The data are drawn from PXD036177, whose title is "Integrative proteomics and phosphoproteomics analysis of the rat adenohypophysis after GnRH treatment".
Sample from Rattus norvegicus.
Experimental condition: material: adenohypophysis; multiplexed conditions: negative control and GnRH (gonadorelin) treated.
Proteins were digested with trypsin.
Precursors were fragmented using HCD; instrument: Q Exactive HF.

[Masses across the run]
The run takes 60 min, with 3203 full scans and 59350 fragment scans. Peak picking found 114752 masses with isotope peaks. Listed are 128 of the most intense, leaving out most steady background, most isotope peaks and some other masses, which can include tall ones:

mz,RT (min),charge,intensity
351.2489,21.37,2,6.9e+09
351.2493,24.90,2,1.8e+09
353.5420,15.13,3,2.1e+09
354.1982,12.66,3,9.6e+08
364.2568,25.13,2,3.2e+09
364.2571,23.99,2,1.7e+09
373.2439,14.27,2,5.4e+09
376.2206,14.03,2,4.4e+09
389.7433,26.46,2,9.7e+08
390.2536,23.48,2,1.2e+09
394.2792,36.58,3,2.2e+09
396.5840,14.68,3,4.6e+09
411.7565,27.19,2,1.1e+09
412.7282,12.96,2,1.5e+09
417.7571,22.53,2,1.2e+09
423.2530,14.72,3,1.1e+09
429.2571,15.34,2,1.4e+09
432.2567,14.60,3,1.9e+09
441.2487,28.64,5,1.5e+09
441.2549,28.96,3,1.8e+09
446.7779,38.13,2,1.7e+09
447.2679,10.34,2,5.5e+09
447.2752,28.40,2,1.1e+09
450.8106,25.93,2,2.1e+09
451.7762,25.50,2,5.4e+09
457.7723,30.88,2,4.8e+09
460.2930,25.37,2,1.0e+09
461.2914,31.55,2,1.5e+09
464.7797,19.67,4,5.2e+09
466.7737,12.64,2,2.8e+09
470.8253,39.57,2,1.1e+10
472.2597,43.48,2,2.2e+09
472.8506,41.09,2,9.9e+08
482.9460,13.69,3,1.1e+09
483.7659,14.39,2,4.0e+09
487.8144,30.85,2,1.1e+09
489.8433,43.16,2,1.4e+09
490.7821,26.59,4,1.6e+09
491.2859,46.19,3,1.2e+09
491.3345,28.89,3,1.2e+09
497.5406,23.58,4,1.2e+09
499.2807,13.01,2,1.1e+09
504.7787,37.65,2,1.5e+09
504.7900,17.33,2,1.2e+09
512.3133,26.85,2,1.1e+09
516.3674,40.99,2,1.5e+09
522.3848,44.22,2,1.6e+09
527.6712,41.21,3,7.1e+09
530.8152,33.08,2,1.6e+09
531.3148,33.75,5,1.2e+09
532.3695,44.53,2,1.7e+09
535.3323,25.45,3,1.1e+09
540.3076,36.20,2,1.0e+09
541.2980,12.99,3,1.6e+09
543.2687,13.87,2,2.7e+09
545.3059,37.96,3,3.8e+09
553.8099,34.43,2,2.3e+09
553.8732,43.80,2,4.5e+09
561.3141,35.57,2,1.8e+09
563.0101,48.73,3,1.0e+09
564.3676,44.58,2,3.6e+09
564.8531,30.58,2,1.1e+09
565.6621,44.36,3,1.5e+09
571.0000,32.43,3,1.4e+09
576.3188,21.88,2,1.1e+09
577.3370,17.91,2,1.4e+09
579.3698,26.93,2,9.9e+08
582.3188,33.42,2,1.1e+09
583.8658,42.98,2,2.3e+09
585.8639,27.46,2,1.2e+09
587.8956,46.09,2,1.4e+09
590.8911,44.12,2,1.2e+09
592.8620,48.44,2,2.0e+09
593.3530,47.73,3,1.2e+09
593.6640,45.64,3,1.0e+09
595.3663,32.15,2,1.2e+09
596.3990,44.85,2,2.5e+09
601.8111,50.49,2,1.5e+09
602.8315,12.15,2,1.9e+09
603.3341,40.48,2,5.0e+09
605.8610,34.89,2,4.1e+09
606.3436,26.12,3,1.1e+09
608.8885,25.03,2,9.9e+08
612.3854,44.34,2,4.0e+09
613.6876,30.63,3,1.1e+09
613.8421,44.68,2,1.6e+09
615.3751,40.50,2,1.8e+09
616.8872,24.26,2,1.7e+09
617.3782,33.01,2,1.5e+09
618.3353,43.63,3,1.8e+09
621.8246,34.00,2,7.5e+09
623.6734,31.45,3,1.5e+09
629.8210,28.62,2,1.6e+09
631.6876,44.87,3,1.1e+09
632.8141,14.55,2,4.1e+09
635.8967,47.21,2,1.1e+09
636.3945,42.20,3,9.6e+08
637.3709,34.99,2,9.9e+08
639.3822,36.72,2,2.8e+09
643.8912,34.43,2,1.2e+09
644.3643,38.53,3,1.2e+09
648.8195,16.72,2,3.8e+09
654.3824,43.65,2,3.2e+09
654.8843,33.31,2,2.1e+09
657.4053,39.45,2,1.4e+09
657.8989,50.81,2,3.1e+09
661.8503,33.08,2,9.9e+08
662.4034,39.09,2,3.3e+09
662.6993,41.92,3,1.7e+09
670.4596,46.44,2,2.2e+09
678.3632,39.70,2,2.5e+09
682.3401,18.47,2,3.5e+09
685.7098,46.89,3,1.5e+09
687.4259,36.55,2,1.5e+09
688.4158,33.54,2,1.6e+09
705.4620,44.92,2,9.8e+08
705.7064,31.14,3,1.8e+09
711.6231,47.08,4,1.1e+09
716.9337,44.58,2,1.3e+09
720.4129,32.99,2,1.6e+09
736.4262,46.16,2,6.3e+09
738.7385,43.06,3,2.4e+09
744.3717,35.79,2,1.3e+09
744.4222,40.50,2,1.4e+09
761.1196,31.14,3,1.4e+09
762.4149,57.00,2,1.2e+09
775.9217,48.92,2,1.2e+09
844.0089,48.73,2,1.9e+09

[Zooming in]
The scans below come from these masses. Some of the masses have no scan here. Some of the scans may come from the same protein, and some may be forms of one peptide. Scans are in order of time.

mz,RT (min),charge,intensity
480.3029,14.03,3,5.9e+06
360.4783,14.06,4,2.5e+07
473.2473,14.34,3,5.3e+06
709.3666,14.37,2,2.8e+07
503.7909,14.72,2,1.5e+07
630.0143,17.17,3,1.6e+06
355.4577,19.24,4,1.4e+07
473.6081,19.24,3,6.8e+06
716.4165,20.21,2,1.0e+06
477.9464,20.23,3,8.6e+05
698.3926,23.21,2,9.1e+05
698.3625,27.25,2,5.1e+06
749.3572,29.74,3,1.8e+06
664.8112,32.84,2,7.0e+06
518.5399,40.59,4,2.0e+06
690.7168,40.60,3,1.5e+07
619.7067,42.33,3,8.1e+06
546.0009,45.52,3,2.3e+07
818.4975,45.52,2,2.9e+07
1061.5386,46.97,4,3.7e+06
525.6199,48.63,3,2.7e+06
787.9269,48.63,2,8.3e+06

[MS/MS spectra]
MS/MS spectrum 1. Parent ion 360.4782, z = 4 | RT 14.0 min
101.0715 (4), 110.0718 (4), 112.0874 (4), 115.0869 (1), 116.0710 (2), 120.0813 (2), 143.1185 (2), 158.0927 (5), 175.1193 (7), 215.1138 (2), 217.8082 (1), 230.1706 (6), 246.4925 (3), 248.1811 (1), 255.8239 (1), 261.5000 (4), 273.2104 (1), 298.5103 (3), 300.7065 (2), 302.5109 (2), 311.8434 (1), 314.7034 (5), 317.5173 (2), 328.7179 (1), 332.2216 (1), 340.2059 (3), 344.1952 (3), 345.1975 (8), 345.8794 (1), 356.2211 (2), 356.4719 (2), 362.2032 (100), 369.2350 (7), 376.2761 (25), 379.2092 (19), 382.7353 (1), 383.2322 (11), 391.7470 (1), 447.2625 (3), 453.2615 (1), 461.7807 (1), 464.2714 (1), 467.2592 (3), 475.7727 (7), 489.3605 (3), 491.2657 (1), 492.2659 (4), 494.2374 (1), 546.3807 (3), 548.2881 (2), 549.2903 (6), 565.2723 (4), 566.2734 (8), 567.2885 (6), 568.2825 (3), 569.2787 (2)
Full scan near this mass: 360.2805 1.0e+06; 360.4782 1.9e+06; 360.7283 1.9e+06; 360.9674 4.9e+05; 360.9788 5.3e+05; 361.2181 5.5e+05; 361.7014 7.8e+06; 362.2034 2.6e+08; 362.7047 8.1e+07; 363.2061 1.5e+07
Fragment annotation: Q immonium (101.0715); H immonium (110.0718); R-17 immonium (112.0874); intact tag (230.1706); b4^3+ (255.8239); b5^3+ (298.5103); b3^2+ (314.7034); b6^3+ (317.5173); p-17^4+ (356.2211); p-17^4+ isotope (356.4719); y1 (376.2761); b4^2+ (383.2322); b5^2+ (447.2625); b6-17^2+ (467.2592); b6^2+ (475.7727); y2 (489.3605); y3 (546.3807)
Sequence: [TMT6plex]-RLEHQGIK[TMT6plex], 98%
Source protein: Similar to Vacuolar protein sorting 26 homolog (VPS26 protein homolog), isoform CRA_a (Vps26b, M0R4K2)

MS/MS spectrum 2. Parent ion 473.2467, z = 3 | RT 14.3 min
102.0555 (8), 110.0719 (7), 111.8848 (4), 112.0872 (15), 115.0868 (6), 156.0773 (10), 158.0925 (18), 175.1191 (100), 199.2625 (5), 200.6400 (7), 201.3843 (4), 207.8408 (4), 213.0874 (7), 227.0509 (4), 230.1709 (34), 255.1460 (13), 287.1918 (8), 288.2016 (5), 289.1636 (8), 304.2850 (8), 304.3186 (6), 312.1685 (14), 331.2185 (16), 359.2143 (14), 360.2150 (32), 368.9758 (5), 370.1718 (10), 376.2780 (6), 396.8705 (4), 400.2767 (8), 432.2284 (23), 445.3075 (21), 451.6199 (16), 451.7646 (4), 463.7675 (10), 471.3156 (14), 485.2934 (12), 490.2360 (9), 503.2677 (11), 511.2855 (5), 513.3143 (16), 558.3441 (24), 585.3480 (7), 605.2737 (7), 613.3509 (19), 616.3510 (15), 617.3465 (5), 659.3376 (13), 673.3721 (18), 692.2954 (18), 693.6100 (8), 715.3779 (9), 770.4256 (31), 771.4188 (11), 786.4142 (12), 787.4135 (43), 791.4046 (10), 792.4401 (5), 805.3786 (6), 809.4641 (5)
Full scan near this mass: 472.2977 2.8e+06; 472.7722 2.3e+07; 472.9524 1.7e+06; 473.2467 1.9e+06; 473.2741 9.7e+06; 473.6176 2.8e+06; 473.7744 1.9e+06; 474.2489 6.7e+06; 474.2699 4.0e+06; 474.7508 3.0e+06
Fragment annotation: R-17 immonium (112.0872); y1-17 (158.0925); y1 (175.1191); intact tag (230.1709); b1 (331.2185); a2 (400.2767); b3 (485.2934); y4 (490.2360); b4 (613.3509); y6 (692.2954); y7 (805.3786)
Sequence: [TMT6plex]-TPGQLSDNNSR, 99%
Source protein: Similar to Vacuolar protein sorting 26 homolog (VPS26 protein homolog), isoform CRA_a (Vps26b, M0R4K2)

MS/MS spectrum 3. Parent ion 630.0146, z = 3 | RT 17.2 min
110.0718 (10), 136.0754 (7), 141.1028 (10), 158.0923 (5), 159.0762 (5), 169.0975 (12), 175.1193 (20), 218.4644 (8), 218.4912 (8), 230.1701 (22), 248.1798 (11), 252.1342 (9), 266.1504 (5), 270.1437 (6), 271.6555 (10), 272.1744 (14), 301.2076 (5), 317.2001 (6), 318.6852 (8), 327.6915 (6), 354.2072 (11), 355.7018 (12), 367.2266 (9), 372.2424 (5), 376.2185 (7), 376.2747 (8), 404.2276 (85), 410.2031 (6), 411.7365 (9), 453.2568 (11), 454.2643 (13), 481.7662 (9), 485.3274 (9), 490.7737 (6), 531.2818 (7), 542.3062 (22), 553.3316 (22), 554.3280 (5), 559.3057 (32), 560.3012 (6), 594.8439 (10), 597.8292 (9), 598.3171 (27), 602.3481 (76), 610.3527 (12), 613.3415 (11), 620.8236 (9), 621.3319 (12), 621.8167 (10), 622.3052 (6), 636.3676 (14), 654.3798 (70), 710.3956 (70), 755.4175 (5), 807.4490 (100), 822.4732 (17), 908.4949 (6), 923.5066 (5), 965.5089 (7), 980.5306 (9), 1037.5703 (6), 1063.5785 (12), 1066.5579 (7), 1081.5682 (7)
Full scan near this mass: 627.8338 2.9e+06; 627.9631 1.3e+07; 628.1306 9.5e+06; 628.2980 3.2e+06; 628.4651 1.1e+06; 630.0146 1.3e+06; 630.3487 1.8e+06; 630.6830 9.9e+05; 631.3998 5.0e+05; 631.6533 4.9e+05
Fragment annotation: H immonium (110.0718); PA-28 internal (141.1028); y1-17 (158.0923); TG internal (159.0762); PA internal (169.0975); y1 (175.1193); intact tag (230.1701); TPA-18 internal (252.1342); PPA internal (266.1504); TPA internal (270.1437); y5^2+ (271.6555); b4-18^2+ (318.6852); b4^2+ (327.6915); y7^2+ (355.7018); b1 (367.2266); b5^2+ (376.2185); y8^2+ (404.2276); b6^2+ (411.7365); b7-18^2+ (453.2568); b2 (454.2643); b8-18^2+ (481.7662); b8^2+ (490.7737); y5 (542.3062); b3 (553.3316); y12-18^2+ (560.3012); y6 (613.3415); b4-18 (636.3676); b4 (654.3798); y7 (710.3956); y8 (807.4490); b6 (822.4732); y9 (908.4949); b7 (923.5066); y10 (965.5089); b8 (980.5306); b9-18 (1063.5785); y11 (1066.5579); b9 (1081.5682)
Sequence: [TMT6plex]-HSVTPATGTPPAPQAAR, 99%
Source protein: Shroom family member 3 (Shroom3, A0ABK0LXV9)

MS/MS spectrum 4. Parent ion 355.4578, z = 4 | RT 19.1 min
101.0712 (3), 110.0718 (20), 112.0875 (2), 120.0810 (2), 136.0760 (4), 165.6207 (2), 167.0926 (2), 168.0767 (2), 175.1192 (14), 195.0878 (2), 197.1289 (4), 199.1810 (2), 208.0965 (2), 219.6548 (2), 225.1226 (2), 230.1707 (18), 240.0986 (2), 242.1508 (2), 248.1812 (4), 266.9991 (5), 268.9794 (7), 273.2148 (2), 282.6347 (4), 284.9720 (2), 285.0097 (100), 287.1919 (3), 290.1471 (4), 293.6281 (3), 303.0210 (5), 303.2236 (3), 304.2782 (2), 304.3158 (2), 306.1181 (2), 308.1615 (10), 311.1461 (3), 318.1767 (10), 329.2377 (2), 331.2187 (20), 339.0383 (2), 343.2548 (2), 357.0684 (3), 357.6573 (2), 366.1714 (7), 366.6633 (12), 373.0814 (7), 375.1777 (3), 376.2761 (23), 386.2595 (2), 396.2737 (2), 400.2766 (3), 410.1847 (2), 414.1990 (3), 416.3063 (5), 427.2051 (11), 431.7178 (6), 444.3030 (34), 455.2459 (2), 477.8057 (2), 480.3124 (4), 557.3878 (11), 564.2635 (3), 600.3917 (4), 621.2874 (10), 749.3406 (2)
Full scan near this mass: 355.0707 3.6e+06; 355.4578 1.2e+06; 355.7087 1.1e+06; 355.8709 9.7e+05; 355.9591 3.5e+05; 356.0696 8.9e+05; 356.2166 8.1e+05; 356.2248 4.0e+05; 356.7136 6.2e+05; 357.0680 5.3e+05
Fragment annotation: Q immonium (101.0712); H immonium (110.0718); R-17 immonium (112.0875); y1 (175.1192); intact tag (230.1707); y4^2+ (282.6347); y2 (290.1471); a1 (303.2236); y5^2+ (311.1461); b1 (331.2187); y6-18^2+ (366.1714); y6-17^2+ (366.6633); y6^2+ (375.1777); y3-17 (410.1847); a2 (416.3063); y3 (427.2051); y7^2+ (431.7178); b2 (444.3030); b3 (557.3878); y4 (564.2635); y5 (621.2874); y6 (749.3406)
Sequence: [TMT6plex]-TLLLQGHHDR, 99%
Source protein: WD repeat and FYVE domain-containing protein 1 (Wdfy1, A0A0G2K3L8)

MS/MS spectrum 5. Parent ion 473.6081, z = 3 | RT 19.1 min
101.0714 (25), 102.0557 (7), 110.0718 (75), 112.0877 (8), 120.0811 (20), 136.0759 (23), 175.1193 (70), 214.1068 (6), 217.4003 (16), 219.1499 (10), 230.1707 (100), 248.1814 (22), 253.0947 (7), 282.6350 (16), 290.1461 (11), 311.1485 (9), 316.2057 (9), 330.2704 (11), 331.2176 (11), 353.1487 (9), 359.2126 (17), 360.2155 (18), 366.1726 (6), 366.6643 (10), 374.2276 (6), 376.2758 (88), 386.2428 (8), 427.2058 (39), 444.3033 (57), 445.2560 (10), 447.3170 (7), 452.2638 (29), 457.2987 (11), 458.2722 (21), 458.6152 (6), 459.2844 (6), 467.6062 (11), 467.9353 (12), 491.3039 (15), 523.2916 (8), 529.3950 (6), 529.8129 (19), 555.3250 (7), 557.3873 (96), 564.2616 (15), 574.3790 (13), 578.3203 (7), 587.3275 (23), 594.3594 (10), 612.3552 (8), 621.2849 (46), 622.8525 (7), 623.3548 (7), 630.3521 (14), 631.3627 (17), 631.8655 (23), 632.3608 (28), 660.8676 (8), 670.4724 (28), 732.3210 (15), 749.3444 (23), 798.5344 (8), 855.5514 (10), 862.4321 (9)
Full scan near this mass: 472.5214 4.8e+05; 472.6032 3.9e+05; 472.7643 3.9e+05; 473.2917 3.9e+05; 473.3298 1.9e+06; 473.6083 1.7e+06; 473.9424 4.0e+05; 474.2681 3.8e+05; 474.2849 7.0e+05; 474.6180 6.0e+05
Same neutral mass as scan 4, in a different charge state and at about the same time. Shared peaks include that scan's y1, y2, y3, y4, y4^2+, y5, y5^2+ and y6.
Fragment annotation: Q immonium (101.0714); H immonium (110.0718); R-17 immonium (112.0877); y1 (175.1193); y3^2+ (214.1068); intact tag (230.1707); HD internal (253.0947); y4^2+ (282.6350); y2 (290.1461); y5^2+ (311.1485); b1 (331.2176); y6-18^2+ (366.1726); y6-17^2+ (366.6643); y3 (427.2058); b2 (444.3033); p-18^3+ (467.6062); p-17^3+ (467.9353); a3 (529.3950); b3 (557.3873); y4 (564.2616); y5 (621.2849); b9^2+ (622.8525); b9^2+ isotope (623.3548); b4 (670.4724); y6-17 (732.3210); y6 (749.3444); b5 (798.5344); b6 (855.5514); y7 (862.4321)
Sequence: [TMT6plex]-TLLLQGHHDR, 99%
Source protein: WD repeat and FYVE domain-containing protein 1 (Wdfy1, A0A0G2K3L8)

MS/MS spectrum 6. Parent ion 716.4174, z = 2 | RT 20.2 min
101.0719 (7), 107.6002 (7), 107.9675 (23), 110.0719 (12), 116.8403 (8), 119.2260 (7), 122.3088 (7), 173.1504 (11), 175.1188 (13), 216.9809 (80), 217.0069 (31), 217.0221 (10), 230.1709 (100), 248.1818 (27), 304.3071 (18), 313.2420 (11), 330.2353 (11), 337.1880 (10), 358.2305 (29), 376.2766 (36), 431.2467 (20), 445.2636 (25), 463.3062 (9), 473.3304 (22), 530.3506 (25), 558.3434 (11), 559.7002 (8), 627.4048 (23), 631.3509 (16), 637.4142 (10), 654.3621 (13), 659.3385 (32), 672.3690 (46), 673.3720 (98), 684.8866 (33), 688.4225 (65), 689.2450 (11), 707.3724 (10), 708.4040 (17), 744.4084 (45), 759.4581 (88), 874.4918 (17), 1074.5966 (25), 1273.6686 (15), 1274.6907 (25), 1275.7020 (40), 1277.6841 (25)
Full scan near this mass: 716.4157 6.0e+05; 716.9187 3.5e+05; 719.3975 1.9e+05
Fragment annotation: Q immonium (101.0719); intact tag (230.1709); a1 (330.2353); b1 (358.2305); y1 (376.2766); b2 (445.2636); y2 (463.3062); a3 (530.3506); b3 (558.3434); b4 (673.3720); y4 (688.4225); b5 (744.4084); y5 (759.4581); y6 (874.4918); y8 (1074.5966)
Sequence: [TMT6plex]-QSIDAPQSK[TMT6plex], 99%
Source protein: 2,4-dienoyl-CoA reductase [(3E)-enoyl-CoA-producing], mitochondrial (Decr1, Q64591)

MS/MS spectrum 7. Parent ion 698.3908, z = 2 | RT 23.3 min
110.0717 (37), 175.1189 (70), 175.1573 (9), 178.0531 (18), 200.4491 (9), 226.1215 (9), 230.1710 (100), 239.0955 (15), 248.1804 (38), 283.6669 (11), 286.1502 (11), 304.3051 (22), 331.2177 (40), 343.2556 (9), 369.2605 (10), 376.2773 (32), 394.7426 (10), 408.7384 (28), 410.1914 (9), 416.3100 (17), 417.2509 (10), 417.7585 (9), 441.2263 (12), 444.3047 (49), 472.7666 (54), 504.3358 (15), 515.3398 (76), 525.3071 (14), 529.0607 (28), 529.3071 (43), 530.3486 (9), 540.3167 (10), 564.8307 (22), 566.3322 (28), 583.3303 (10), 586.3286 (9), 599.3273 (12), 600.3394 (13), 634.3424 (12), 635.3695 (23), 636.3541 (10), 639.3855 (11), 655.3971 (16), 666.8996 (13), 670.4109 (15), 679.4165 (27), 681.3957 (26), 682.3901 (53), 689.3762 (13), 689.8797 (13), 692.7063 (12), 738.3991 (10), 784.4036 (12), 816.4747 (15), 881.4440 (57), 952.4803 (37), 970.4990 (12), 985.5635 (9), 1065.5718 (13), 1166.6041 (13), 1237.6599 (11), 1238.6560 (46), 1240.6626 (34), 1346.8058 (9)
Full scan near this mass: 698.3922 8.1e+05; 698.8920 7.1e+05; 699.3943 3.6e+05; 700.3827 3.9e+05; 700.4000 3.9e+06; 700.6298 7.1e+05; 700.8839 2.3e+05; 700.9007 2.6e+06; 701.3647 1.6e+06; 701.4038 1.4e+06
Fragment annotation: y1 (175.1189); intact tag (230.1710); b1 (331.2177); y3 (444.3047); y4 (515.3398); p-18^2+ (689.3762); p-17^2+ (689.8797); b6 (881.4440); b7 (952.4803); b8 (1065.5718)
Sequence: [TMT6plex]-TYGIC[Carbamidomethyl]GAIRR, 85%
Source protein: Small ribosomal subunit protein eS21 (Rps21, P05765)

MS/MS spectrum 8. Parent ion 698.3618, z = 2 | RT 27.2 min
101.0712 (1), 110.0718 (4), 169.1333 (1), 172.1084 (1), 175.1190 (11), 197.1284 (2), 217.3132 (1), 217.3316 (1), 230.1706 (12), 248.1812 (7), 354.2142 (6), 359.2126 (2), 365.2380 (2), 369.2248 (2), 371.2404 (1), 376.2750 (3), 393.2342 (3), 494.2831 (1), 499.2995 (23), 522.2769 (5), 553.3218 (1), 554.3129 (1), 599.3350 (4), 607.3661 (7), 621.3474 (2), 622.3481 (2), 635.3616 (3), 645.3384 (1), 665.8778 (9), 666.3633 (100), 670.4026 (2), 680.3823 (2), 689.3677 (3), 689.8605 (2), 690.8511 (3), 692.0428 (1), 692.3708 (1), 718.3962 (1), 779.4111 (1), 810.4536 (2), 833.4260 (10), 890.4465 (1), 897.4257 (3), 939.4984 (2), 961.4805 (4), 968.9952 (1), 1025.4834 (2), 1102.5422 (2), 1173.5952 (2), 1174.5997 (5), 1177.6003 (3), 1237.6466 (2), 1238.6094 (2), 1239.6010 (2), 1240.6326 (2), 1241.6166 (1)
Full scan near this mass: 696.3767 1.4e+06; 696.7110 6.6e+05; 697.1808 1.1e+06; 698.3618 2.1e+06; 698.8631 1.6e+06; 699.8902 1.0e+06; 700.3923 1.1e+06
Fragment annotation: y1 (175.1190); intact tag (230.1706); y3-17 (354.2142); a1 (365.2380); y3 (371.2404); b1 (393.2342); a2 (494.2831); y5 (499.2995); b2 (522.2769); a3 (607.3661); b3 (635.3616); p-64^2+ (666.3633); b4-64 (718.3962); y8-64 (810.4536); b5-64 (833.4260); b6-64 (890.4465); b5 (897.4257); b7-64 (961.4805); b7 (1025.4834)
Sequence: [TMT6plex]-YEIM[Oxidation]DGAPVR, 99%
Source protein: Similar to Vacuolar protein sorting 26 homolog (VPS26 protein homolog), isoform CRA_a (Vps26b, M0R4K2)

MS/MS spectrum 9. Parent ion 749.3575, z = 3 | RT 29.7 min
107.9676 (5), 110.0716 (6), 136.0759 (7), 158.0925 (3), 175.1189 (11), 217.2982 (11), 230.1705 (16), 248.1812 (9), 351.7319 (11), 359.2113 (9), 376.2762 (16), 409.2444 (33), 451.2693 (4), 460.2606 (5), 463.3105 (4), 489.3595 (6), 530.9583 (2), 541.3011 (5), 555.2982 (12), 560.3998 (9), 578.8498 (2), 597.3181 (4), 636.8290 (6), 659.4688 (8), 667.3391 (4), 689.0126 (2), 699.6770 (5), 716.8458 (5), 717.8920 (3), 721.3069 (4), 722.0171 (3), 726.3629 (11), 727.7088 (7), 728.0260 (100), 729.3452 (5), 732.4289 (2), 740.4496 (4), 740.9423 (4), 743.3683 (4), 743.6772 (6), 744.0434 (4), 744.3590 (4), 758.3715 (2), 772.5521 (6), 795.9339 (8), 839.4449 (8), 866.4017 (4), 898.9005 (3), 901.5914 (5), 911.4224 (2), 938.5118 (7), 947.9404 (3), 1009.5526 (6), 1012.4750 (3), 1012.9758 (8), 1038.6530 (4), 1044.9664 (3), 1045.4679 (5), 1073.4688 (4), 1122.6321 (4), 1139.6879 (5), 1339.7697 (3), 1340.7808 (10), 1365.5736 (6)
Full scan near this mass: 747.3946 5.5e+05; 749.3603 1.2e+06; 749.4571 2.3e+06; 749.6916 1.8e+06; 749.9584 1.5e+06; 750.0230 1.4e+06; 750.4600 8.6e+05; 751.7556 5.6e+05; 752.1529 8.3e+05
Fragment annotation: Y immonium (136.0759); y1-17 (158.0925); y1 (175.1189); intact tag (230.1705); b2^2+ (351.7319); b3^2+ (409.2444); y3 (451.2693); b5^2+ (555.2982); b6^2+ (636.8290); y5 (667.3391); b7^2+ (716.8458); p-64^3+ (728.0260); p-17^3+ (743.6772); y8-64 (1073.4688); y10-64 (1365.5736)
Sequence: [TMT6plex]-K[TMT6plex]DDYEYC[Carbamidomethyl]M[Oxidation]SEYLR, 99%
Source protein: Geranylgeranyl transferase type-2 subunit beta (Rabggtb, Q08603)
Probably mixed in: [TMT6plex]-ETHEIVALK[TMT6plex] (2+, m/z 749.46): y1 (376.2762); b2 (460.2606); y2 (489.3595); y3 (560.3998); b3 (597.3181); y4 (659.4688); b4 (726.3629); y5 (772.5521); b5 (839.4449); y6 (901.5914); b6 (938.5118); b7 (1009.5526); y7 (1038.6530); b8 (1122.6321)

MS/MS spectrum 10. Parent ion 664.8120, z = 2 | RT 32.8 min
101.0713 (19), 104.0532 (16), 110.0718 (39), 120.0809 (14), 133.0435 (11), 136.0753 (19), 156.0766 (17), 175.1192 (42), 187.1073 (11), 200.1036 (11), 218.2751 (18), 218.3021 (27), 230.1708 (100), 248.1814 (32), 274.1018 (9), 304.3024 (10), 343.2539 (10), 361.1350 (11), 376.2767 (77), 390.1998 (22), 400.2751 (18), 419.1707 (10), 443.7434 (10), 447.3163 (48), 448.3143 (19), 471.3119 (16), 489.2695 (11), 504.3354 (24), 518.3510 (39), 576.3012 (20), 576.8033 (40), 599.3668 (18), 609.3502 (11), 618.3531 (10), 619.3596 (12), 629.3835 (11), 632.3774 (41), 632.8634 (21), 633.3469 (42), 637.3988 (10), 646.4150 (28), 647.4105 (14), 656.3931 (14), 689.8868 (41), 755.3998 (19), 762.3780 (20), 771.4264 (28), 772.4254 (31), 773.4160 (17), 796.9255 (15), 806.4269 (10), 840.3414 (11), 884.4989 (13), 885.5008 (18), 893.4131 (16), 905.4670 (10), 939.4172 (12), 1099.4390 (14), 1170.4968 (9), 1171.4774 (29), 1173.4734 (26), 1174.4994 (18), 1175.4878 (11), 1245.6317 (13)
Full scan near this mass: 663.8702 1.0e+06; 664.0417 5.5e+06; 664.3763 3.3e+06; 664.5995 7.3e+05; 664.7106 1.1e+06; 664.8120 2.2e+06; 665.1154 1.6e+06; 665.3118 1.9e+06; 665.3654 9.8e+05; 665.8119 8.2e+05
Fragment annotation: M immonium (104.0532); C(cam) immonium (133.0435); y1 (175.1192); intact tag (230.1708); b1 (390.1998); y3-17 (419.1707); b2 (489.2695); b3 (576.3012); b4 (762.3780); y6 (840.3414); b5 (893.4131); y7 (939.4172)
Sequence: [TMT6plex]-C[Carbamidomethyl]VSWMC[Carbamidomethyl]TR, 90%
Source protein: WD repeat and FYVE domain-containing protein 1 (Wdfy1, A0A0G2K3L8)

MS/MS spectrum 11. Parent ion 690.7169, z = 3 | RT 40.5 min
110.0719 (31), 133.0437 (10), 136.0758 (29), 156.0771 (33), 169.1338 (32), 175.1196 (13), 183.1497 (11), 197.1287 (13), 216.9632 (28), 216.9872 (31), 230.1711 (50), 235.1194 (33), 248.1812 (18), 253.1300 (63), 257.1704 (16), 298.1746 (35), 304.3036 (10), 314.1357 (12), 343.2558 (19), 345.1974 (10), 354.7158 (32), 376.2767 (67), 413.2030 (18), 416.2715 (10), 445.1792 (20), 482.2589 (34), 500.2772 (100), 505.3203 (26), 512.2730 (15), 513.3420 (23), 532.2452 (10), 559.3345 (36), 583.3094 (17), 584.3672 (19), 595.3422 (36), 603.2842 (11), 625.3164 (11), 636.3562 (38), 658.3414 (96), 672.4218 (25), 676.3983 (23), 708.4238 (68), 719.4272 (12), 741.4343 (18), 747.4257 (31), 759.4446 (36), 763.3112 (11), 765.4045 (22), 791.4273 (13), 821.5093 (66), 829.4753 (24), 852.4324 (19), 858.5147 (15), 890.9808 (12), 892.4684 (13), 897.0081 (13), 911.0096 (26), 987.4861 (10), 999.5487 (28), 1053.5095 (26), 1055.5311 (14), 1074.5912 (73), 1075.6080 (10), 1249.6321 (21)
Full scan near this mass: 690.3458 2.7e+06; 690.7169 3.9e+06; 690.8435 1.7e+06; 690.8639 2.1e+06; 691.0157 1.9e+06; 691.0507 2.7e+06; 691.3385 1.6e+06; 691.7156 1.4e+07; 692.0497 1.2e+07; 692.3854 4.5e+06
Fragment annotation: H immonium (110.0719); intact tag (230.1711); b3^2+ (298.1746); b1 (345.1974); b4^2+ (354.7158); y1 (376.2767); b2 (482.2589); y2 (505.3203); b3 (595.3422); y9^2+ (625.3164); y3 (636.3562); b4 (708.4238); y4 (765.4045); b5 (821.5093); y5 (852.4324); y7 (1053.5095); y9 (1249.6321)
Sequence: [TMT6plex]-DHLLIPVSNSEMEK[TMT6plex], 99%
Source protein: N(G),N(G)-dimethylarginine dimethylaminohydrolase 1 (Ddah1, O08557)

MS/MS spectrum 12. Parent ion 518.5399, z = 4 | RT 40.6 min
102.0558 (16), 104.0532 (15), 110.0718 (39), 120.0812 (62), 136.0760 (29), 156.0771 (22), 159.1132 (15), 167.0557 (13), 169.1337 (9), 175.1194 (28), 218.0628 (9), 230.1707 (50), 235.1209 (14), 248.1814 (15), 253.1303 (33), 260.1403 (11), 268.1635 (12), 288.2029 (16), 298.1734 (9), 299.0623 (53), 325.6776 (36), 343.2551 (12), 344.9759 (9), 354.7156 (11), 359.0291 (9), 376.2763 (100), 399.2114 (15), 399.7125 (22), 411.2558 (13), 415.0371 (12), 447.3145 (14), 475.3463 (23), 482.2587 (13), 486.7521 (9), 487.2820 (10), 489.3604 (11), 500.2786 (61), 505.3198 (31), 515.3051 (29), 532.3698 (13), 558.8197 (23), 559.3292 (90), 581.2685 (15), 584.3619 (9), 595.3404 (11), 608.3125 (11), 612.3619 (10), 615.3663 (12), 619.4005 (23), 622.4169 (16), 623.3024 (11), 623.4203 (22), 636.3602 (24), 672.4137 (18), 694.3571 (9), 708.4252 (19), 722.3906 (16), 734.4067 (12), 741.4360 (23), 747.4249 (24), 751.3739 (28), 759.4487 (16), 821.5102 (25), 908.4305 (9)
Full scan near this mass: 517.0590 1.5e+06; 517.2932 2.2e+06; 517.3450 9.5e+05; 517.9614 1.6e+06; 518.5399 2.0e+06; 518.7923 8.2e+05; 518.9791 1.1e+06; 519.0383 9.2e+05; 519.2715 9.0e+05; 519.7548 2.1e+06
Fragment annotation: E immonium (102.0558); M immonium (104.0532); H immonium (110.0718); intact tag (230.1707); b3^2+ (298.1734); b4^2+ (354.7156); y1 (376.2763); b5^2+ (411.2558); b2 (482.2587); y2 (505.3198); b3 (595.3404); y3 (636.3602); b4 (708.4252); b5 (821.5102)
Sequence: [TMT6plex]-DHLLIPVSNSEMEK[TMT6plex] via the M+1 peak, 98%
Source protein: N(G),N(G)-dimethylarginine dimethylaminohydrolase 1 (Ddah1, O08557)

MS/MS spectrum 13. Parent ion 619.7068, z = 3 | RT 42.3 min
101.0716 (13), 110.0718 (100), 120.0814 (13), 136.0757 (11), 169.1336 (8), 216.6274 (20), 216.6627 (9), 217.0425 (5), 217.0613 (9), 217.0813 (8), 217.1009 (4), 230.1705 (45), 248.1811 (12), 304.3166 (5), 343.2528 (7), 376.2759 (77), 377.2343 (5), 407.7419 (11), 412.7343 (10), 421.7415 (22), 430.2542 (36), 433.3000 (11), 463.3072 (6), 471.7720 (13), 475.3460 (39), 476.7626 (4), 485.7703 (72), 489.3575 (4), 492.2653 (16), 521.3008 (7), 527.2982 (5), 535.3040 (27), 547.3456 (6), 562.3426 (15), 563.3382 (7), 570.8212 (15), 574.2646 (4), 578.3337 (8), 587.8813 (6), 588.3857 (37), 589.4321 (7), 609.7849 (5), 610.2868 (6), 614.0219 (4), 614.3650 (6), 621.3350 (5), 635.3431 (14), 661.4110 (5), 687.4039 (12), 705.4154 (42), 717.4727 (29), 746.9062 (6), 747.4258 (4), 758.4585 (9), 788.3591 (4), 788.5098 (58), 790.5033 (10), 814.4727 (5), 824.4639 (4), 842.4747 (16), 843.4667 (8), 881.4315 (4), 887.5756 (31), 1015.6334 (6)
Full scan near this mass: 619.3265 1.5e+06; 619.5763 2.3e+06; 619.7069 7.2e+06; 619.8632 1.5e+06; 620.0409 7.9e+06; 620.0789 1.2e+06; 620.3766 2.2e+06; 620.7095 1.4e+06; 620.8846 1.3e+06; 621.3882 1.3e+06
Fragment annotation: Q immonium (101.0716); H immonium (110.0718); F immonium (120.0814); intact tag (230.1705); y1 (376.2759); b6-18^2+ (412.7343); b6^2+ (421.7415); y2 (475.3460); b7-18^2+ (476.7626); b7^2+ (485.7703); b8^2+ (535.3040); b3 (547.3456); b9^2+ (570.8212); b10^2+ (635.3431); b5-18 (687.4039); b5 (705.4154); y4 (717.4727); y5 (788.5098); b6-18 (824.4639); b6 (842.4747); y6 (887.5756); y7 (1015.6334)
Sequence: [TMT6plex]-FVAASHQVAELVK[TMT6plex], 99%
Source protein: RNA helicase (Dhx57, A0A0G2JZH9)
Probably mixed in: [TMT6plex]-FDPYEHEALFHTPVEGK[TMT6plex] (4+, m/z 619.33): y2 (433.3000); b2 (492.2653); y3 (562.3426); y4 (661.4110); y5 (758.4585); b5 (881.4315)

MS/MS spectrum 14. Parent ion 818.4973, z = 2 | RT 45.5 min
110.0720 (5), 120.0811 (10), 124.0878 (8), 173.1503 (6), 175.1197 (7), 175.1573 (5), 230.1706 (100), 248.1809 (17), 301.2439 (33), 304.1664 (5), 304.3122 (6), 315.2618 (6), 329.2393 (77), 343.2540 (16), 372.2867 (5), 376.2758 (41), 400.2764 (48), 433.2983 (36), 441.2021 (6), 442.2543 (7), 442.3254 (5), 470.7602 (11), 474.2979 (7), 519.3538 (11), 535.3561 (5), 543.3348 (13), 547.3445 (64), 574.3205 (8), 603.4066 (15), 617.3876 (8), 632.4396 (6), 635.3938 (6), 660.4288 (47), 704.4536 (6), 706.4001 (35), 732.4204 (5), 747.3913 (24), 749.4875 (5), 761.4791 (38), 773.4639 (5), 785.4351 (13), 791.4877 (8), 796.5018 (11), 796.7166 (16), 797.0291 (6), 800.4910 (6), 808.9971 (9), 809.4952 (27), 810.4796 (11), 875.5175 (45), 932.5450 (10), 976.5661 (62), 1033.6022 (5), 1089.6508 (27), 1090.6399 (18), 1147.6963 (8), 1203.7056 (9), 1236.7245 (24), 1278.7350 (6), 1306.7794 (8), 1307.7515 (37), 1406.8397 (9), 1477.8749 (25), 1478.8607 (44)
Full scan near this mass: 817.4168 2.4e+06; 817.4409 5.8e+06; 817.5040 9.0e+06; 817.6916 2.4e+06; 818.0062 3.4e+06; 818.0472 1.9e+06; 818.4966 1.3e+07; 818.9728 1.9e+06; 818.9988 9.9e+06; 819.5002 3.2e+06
Fragment annotation: F immonium (120.0811); intact tag (230.1706); a1 (301.2439); b1 (329.2393); a2 (372.2867); y1 (376.2758); b2 (400.2764); y2 (433.2983); a3 (519.3538); b3 (547.3445); y4 (603.4066); a4 (632.4396); b4 (660.4288); y5 (704.4536); b5 (761.4791); b6-18 (800.4910); p-18^2+ (809.4952); b7 (875.5175); b8 (932.5450); y9 (976.5661); b9 (1033.6022); y10 (1089.6508); b11 (1203.7056); y11 (1236.7245); y12 (1307.7515)
Sequence: [TMT6plex]-VAFITGGGTGLGK[TMT6plex], 99%
Source protein: 2,4-dienoyl-CoA reductase [(3E)-enoyl-CoA-producing], mitochondrial (Decr1, Q64591)

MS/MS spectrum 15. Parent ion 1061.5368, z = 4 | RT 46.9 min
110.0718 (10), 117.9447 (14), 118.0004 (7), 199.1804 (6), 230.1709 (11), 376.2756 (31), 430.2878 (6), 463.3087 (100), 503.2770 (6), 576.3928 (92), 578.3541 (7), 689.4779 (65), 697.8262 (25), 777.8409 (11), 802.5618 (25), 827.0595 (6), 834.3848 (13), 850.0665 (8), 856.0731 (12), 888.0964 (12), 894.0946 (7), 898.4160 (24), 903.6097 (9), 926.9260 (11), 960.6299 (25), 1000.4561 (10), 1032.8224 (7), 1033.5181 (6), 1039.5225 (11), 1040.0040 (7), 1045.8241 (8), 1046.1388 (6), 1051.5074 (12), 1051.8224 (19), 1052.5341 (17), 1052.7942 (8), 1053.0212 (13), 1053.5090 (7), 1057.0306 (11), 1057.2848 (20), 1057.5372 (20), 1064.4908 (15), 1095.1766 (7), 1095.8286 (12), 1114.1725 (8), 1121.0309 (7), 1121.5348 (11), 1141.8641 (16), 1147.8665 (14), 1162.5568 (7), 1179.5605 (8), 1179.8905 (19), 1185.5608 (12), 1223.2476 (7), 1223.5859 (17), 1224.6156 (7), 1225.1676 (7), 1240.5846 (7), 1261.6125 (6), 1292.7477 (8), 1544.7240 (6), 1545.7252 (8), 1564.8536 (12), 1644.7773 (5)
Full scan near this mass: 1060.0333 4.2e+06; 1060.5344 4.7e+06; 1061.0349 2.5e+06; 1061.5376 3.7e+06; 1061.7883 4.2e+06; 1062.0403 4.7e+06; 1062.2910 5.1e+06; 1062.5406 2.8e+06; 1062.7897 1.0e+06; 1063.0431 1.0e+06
Fragment annotation: H immonium (110.0718); intact tag (230.1709); y1 (376.2756); y2 (463.3087); b4^2+ (503.2770); y3 (576.3928); y4 (689.4779); b7^2+ (697.8262); b8^2+ (777.8409); y5 (802.5618); b16^3+ (827.0595); b9^2+ (834.3848); b17^3+ (856.0731); b10^2+ (898.4160); y6 (903.6097); b11^2+ (926.9260); y7 (960.6299); b12^2+ (1000.4561); p-18^4+ (1057.0306); p-17^4+ (1057.2848); p-17^4+ isotope (1057.5372); b13^2+ (1064.4908); b26^3+ (1095.1766); b27^3+ (1114.1725); b14^2+ (1121.0309); b14^2+ isotope (1121.5348); b28^3+ (1147.8665); b15-18^2+ (1162.5568); b29^3+ (1185.5608); b30^3+ (1223.2476); b30^3+ isotope (1223.5859); b6-18 (1261.6125); y11 (1292.7477); y15 (1564.8536)
Sequence: [TMT6plex]-K[TMT6plex]EC[Carbamidomethyl]ENC[Carbamidomethyl]DC[Carbamidomethyl]LQGFQLTHSLGGGTGSGMGTLLISK[TMT6plex], 99%
Source protein: Tubulin beta-3 chain (Tubb3, Q4QRB4)

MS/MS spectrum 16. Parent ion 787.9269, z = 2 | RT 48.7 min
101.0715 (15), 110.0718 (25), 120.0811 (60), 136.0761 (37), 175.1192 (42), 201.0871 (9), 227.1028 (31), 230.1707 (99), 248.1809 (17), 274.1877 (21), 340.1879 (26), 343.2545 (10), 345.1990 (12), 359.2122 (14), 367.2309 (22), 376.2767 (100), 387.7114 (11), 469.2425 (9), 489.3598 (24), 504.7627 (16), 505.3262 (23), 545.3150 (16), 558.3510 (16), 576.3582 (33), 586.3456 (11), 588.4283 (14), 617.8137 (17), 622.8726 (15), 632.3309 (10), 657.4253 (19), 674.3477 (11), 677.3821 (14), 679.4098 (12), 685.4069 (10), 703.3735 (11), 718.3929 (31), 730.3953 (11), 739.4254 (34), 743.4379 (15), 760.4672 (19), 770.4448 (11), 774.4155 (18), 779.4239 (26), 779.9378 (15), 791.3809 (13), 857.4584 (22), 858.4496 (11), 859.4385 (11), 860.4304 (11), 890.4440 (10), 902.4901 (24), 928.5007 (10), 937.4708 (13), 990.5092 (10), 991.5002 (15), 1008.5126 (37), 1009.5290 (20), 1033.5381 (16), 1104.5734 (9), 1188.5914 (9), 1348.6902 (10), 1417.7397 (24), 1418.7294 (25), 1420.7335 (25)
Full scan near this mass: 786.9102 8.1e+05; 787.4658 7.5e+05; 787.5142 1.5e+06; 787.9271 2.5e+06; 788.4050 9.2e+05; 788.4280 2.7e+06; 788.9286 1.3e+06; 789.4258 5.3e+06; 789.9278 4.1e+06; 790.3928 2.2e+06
Fragment annotation: y1 (175.1192); intact tag (230.1707); b1 (359.2122); a3 (558.3510); b3 (586.3456); b4 (685.4069); y6 (718.3929); p-17^2+ (779.4239); b6 (857.4584); y8 (890.4440); b7 (928.5007); b9 (1188.5914)
Sequence: [TMT6plex]-ENIVGDAMEVLR, 99%
Source protein: Probable E3 ubiquitin-protein ligase HERC4 (Herc4, Q5PQN1)

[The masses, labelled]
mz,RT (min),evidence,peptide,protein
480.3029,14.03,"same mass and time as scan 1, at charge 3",[TMT6plex]-RLEHQGIK[TMT6plex],Vps26b
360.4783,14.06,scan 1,[TMT6plex]-RLEHQGIK[TMT6plex],Vps26b
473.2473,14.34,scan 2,[TMT6plex]-TPGQLSDNNSR,Vps26b
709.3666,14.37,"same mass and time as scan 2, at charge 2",[TMT6plex]-TPGQLSDNNSR,Vps26b
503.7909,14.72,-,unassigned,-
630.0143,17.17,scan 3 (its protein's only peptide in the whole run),[TMT6plex]-HSVTPATGTPPAPQAAR,Shroom3 (rests on one peptide)
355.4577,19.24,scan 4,[TMT6plex]-TLLLQGHHDR,Wdfy1
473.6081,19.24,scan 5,[TMT6plex]-TLLLQGHHDR,Wdfy1
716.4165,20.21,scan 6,[TMT6plex]-QSIDAPQSK[TMT6plex],Decr1
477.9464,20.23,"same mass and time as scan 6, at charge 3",[TMT6plex]-QSIDAPQSK[TMT6plex],Decr1
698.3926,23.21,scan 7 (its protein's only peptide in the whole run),[TMT6plex]-TYGIC[Carbamidomethyl]GAIRR,Rps21 (rests on one peptide)
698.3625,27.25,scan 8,[TMT6plex]-YEIM[Oxidation]DGAPVR,Vps26b
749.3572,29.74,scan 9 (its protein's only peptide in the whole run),[TMT6plex]-K[TMT6plex]DDYEYC[Carbamidomethyl]M[Oxidation]SEYLR,Rabggtb (rests on one peptide)
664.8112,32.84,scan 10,[TMT6plex]-C[Carbamidomethyl]VSWMC[Carbamidomethyl]TR,Wdfy1
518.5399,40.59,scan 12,[TMT6plex]-DHLLIPVSNSEMEK[TMT6plex] via the M+1 peak,Ddah1
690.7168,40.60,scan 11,[TMT6plex]-DHLLIPVSNSEMEK[TMT6plex],Ddah1
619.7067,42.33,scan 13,[TMT6plex]-FVAASHQVAELVK[TMT6plex],Dhx57
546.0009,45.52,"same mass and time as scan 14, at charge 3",[TMT6plex]-VAFITGGGTGLGK[TMT6plex],Decr1
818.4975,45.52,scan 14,[TMT6plex]-VAFITGGGTGLGK[TMT6plex],Decr1
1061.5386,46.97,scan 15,[TMT6plex]-K[TMT6plex]EC[Carbamidomethyl]ENC[Carbamidomethyl]DC[Carbamidomethyl]LQGFQLTHSLGGGTGSGMGTLLISK[TMT6plex],Tubb3
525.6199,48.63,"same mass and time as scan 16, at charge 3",[TMT6plex]-ENIVGDAMEVLR,Herc4
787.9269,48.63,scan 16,[TMT6plex]-ENIVGDAMEVLR,Herc4

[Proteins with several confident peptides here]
- Scans 1, 2 and 8: 3 peptides of Similar to Vacuolar protein sorting 26 homolog (VPS26 protein homolog), isoform CRA_a (Vps26b, M0R4K2). These scans cover residues 60-67, 231-240 and 325-335 of its 336 residues.
- Scans 4, 5 and 10: 2 peptides of WD repeat and FYVE domain-containing protein 1 (Wdfy1, A0A0G2K3L8). These scans cover residues 137-144 and 235-244 of its 410 residues.
- Scans 6 and 14: 2 peptides of 2,4-dienoyl-CoA reductase [(3E)-enoyl-CoA-producing], mitochondrial (Decr1, Q64591). These scans cover residues 34-42 and 61-73 of its 335 residues.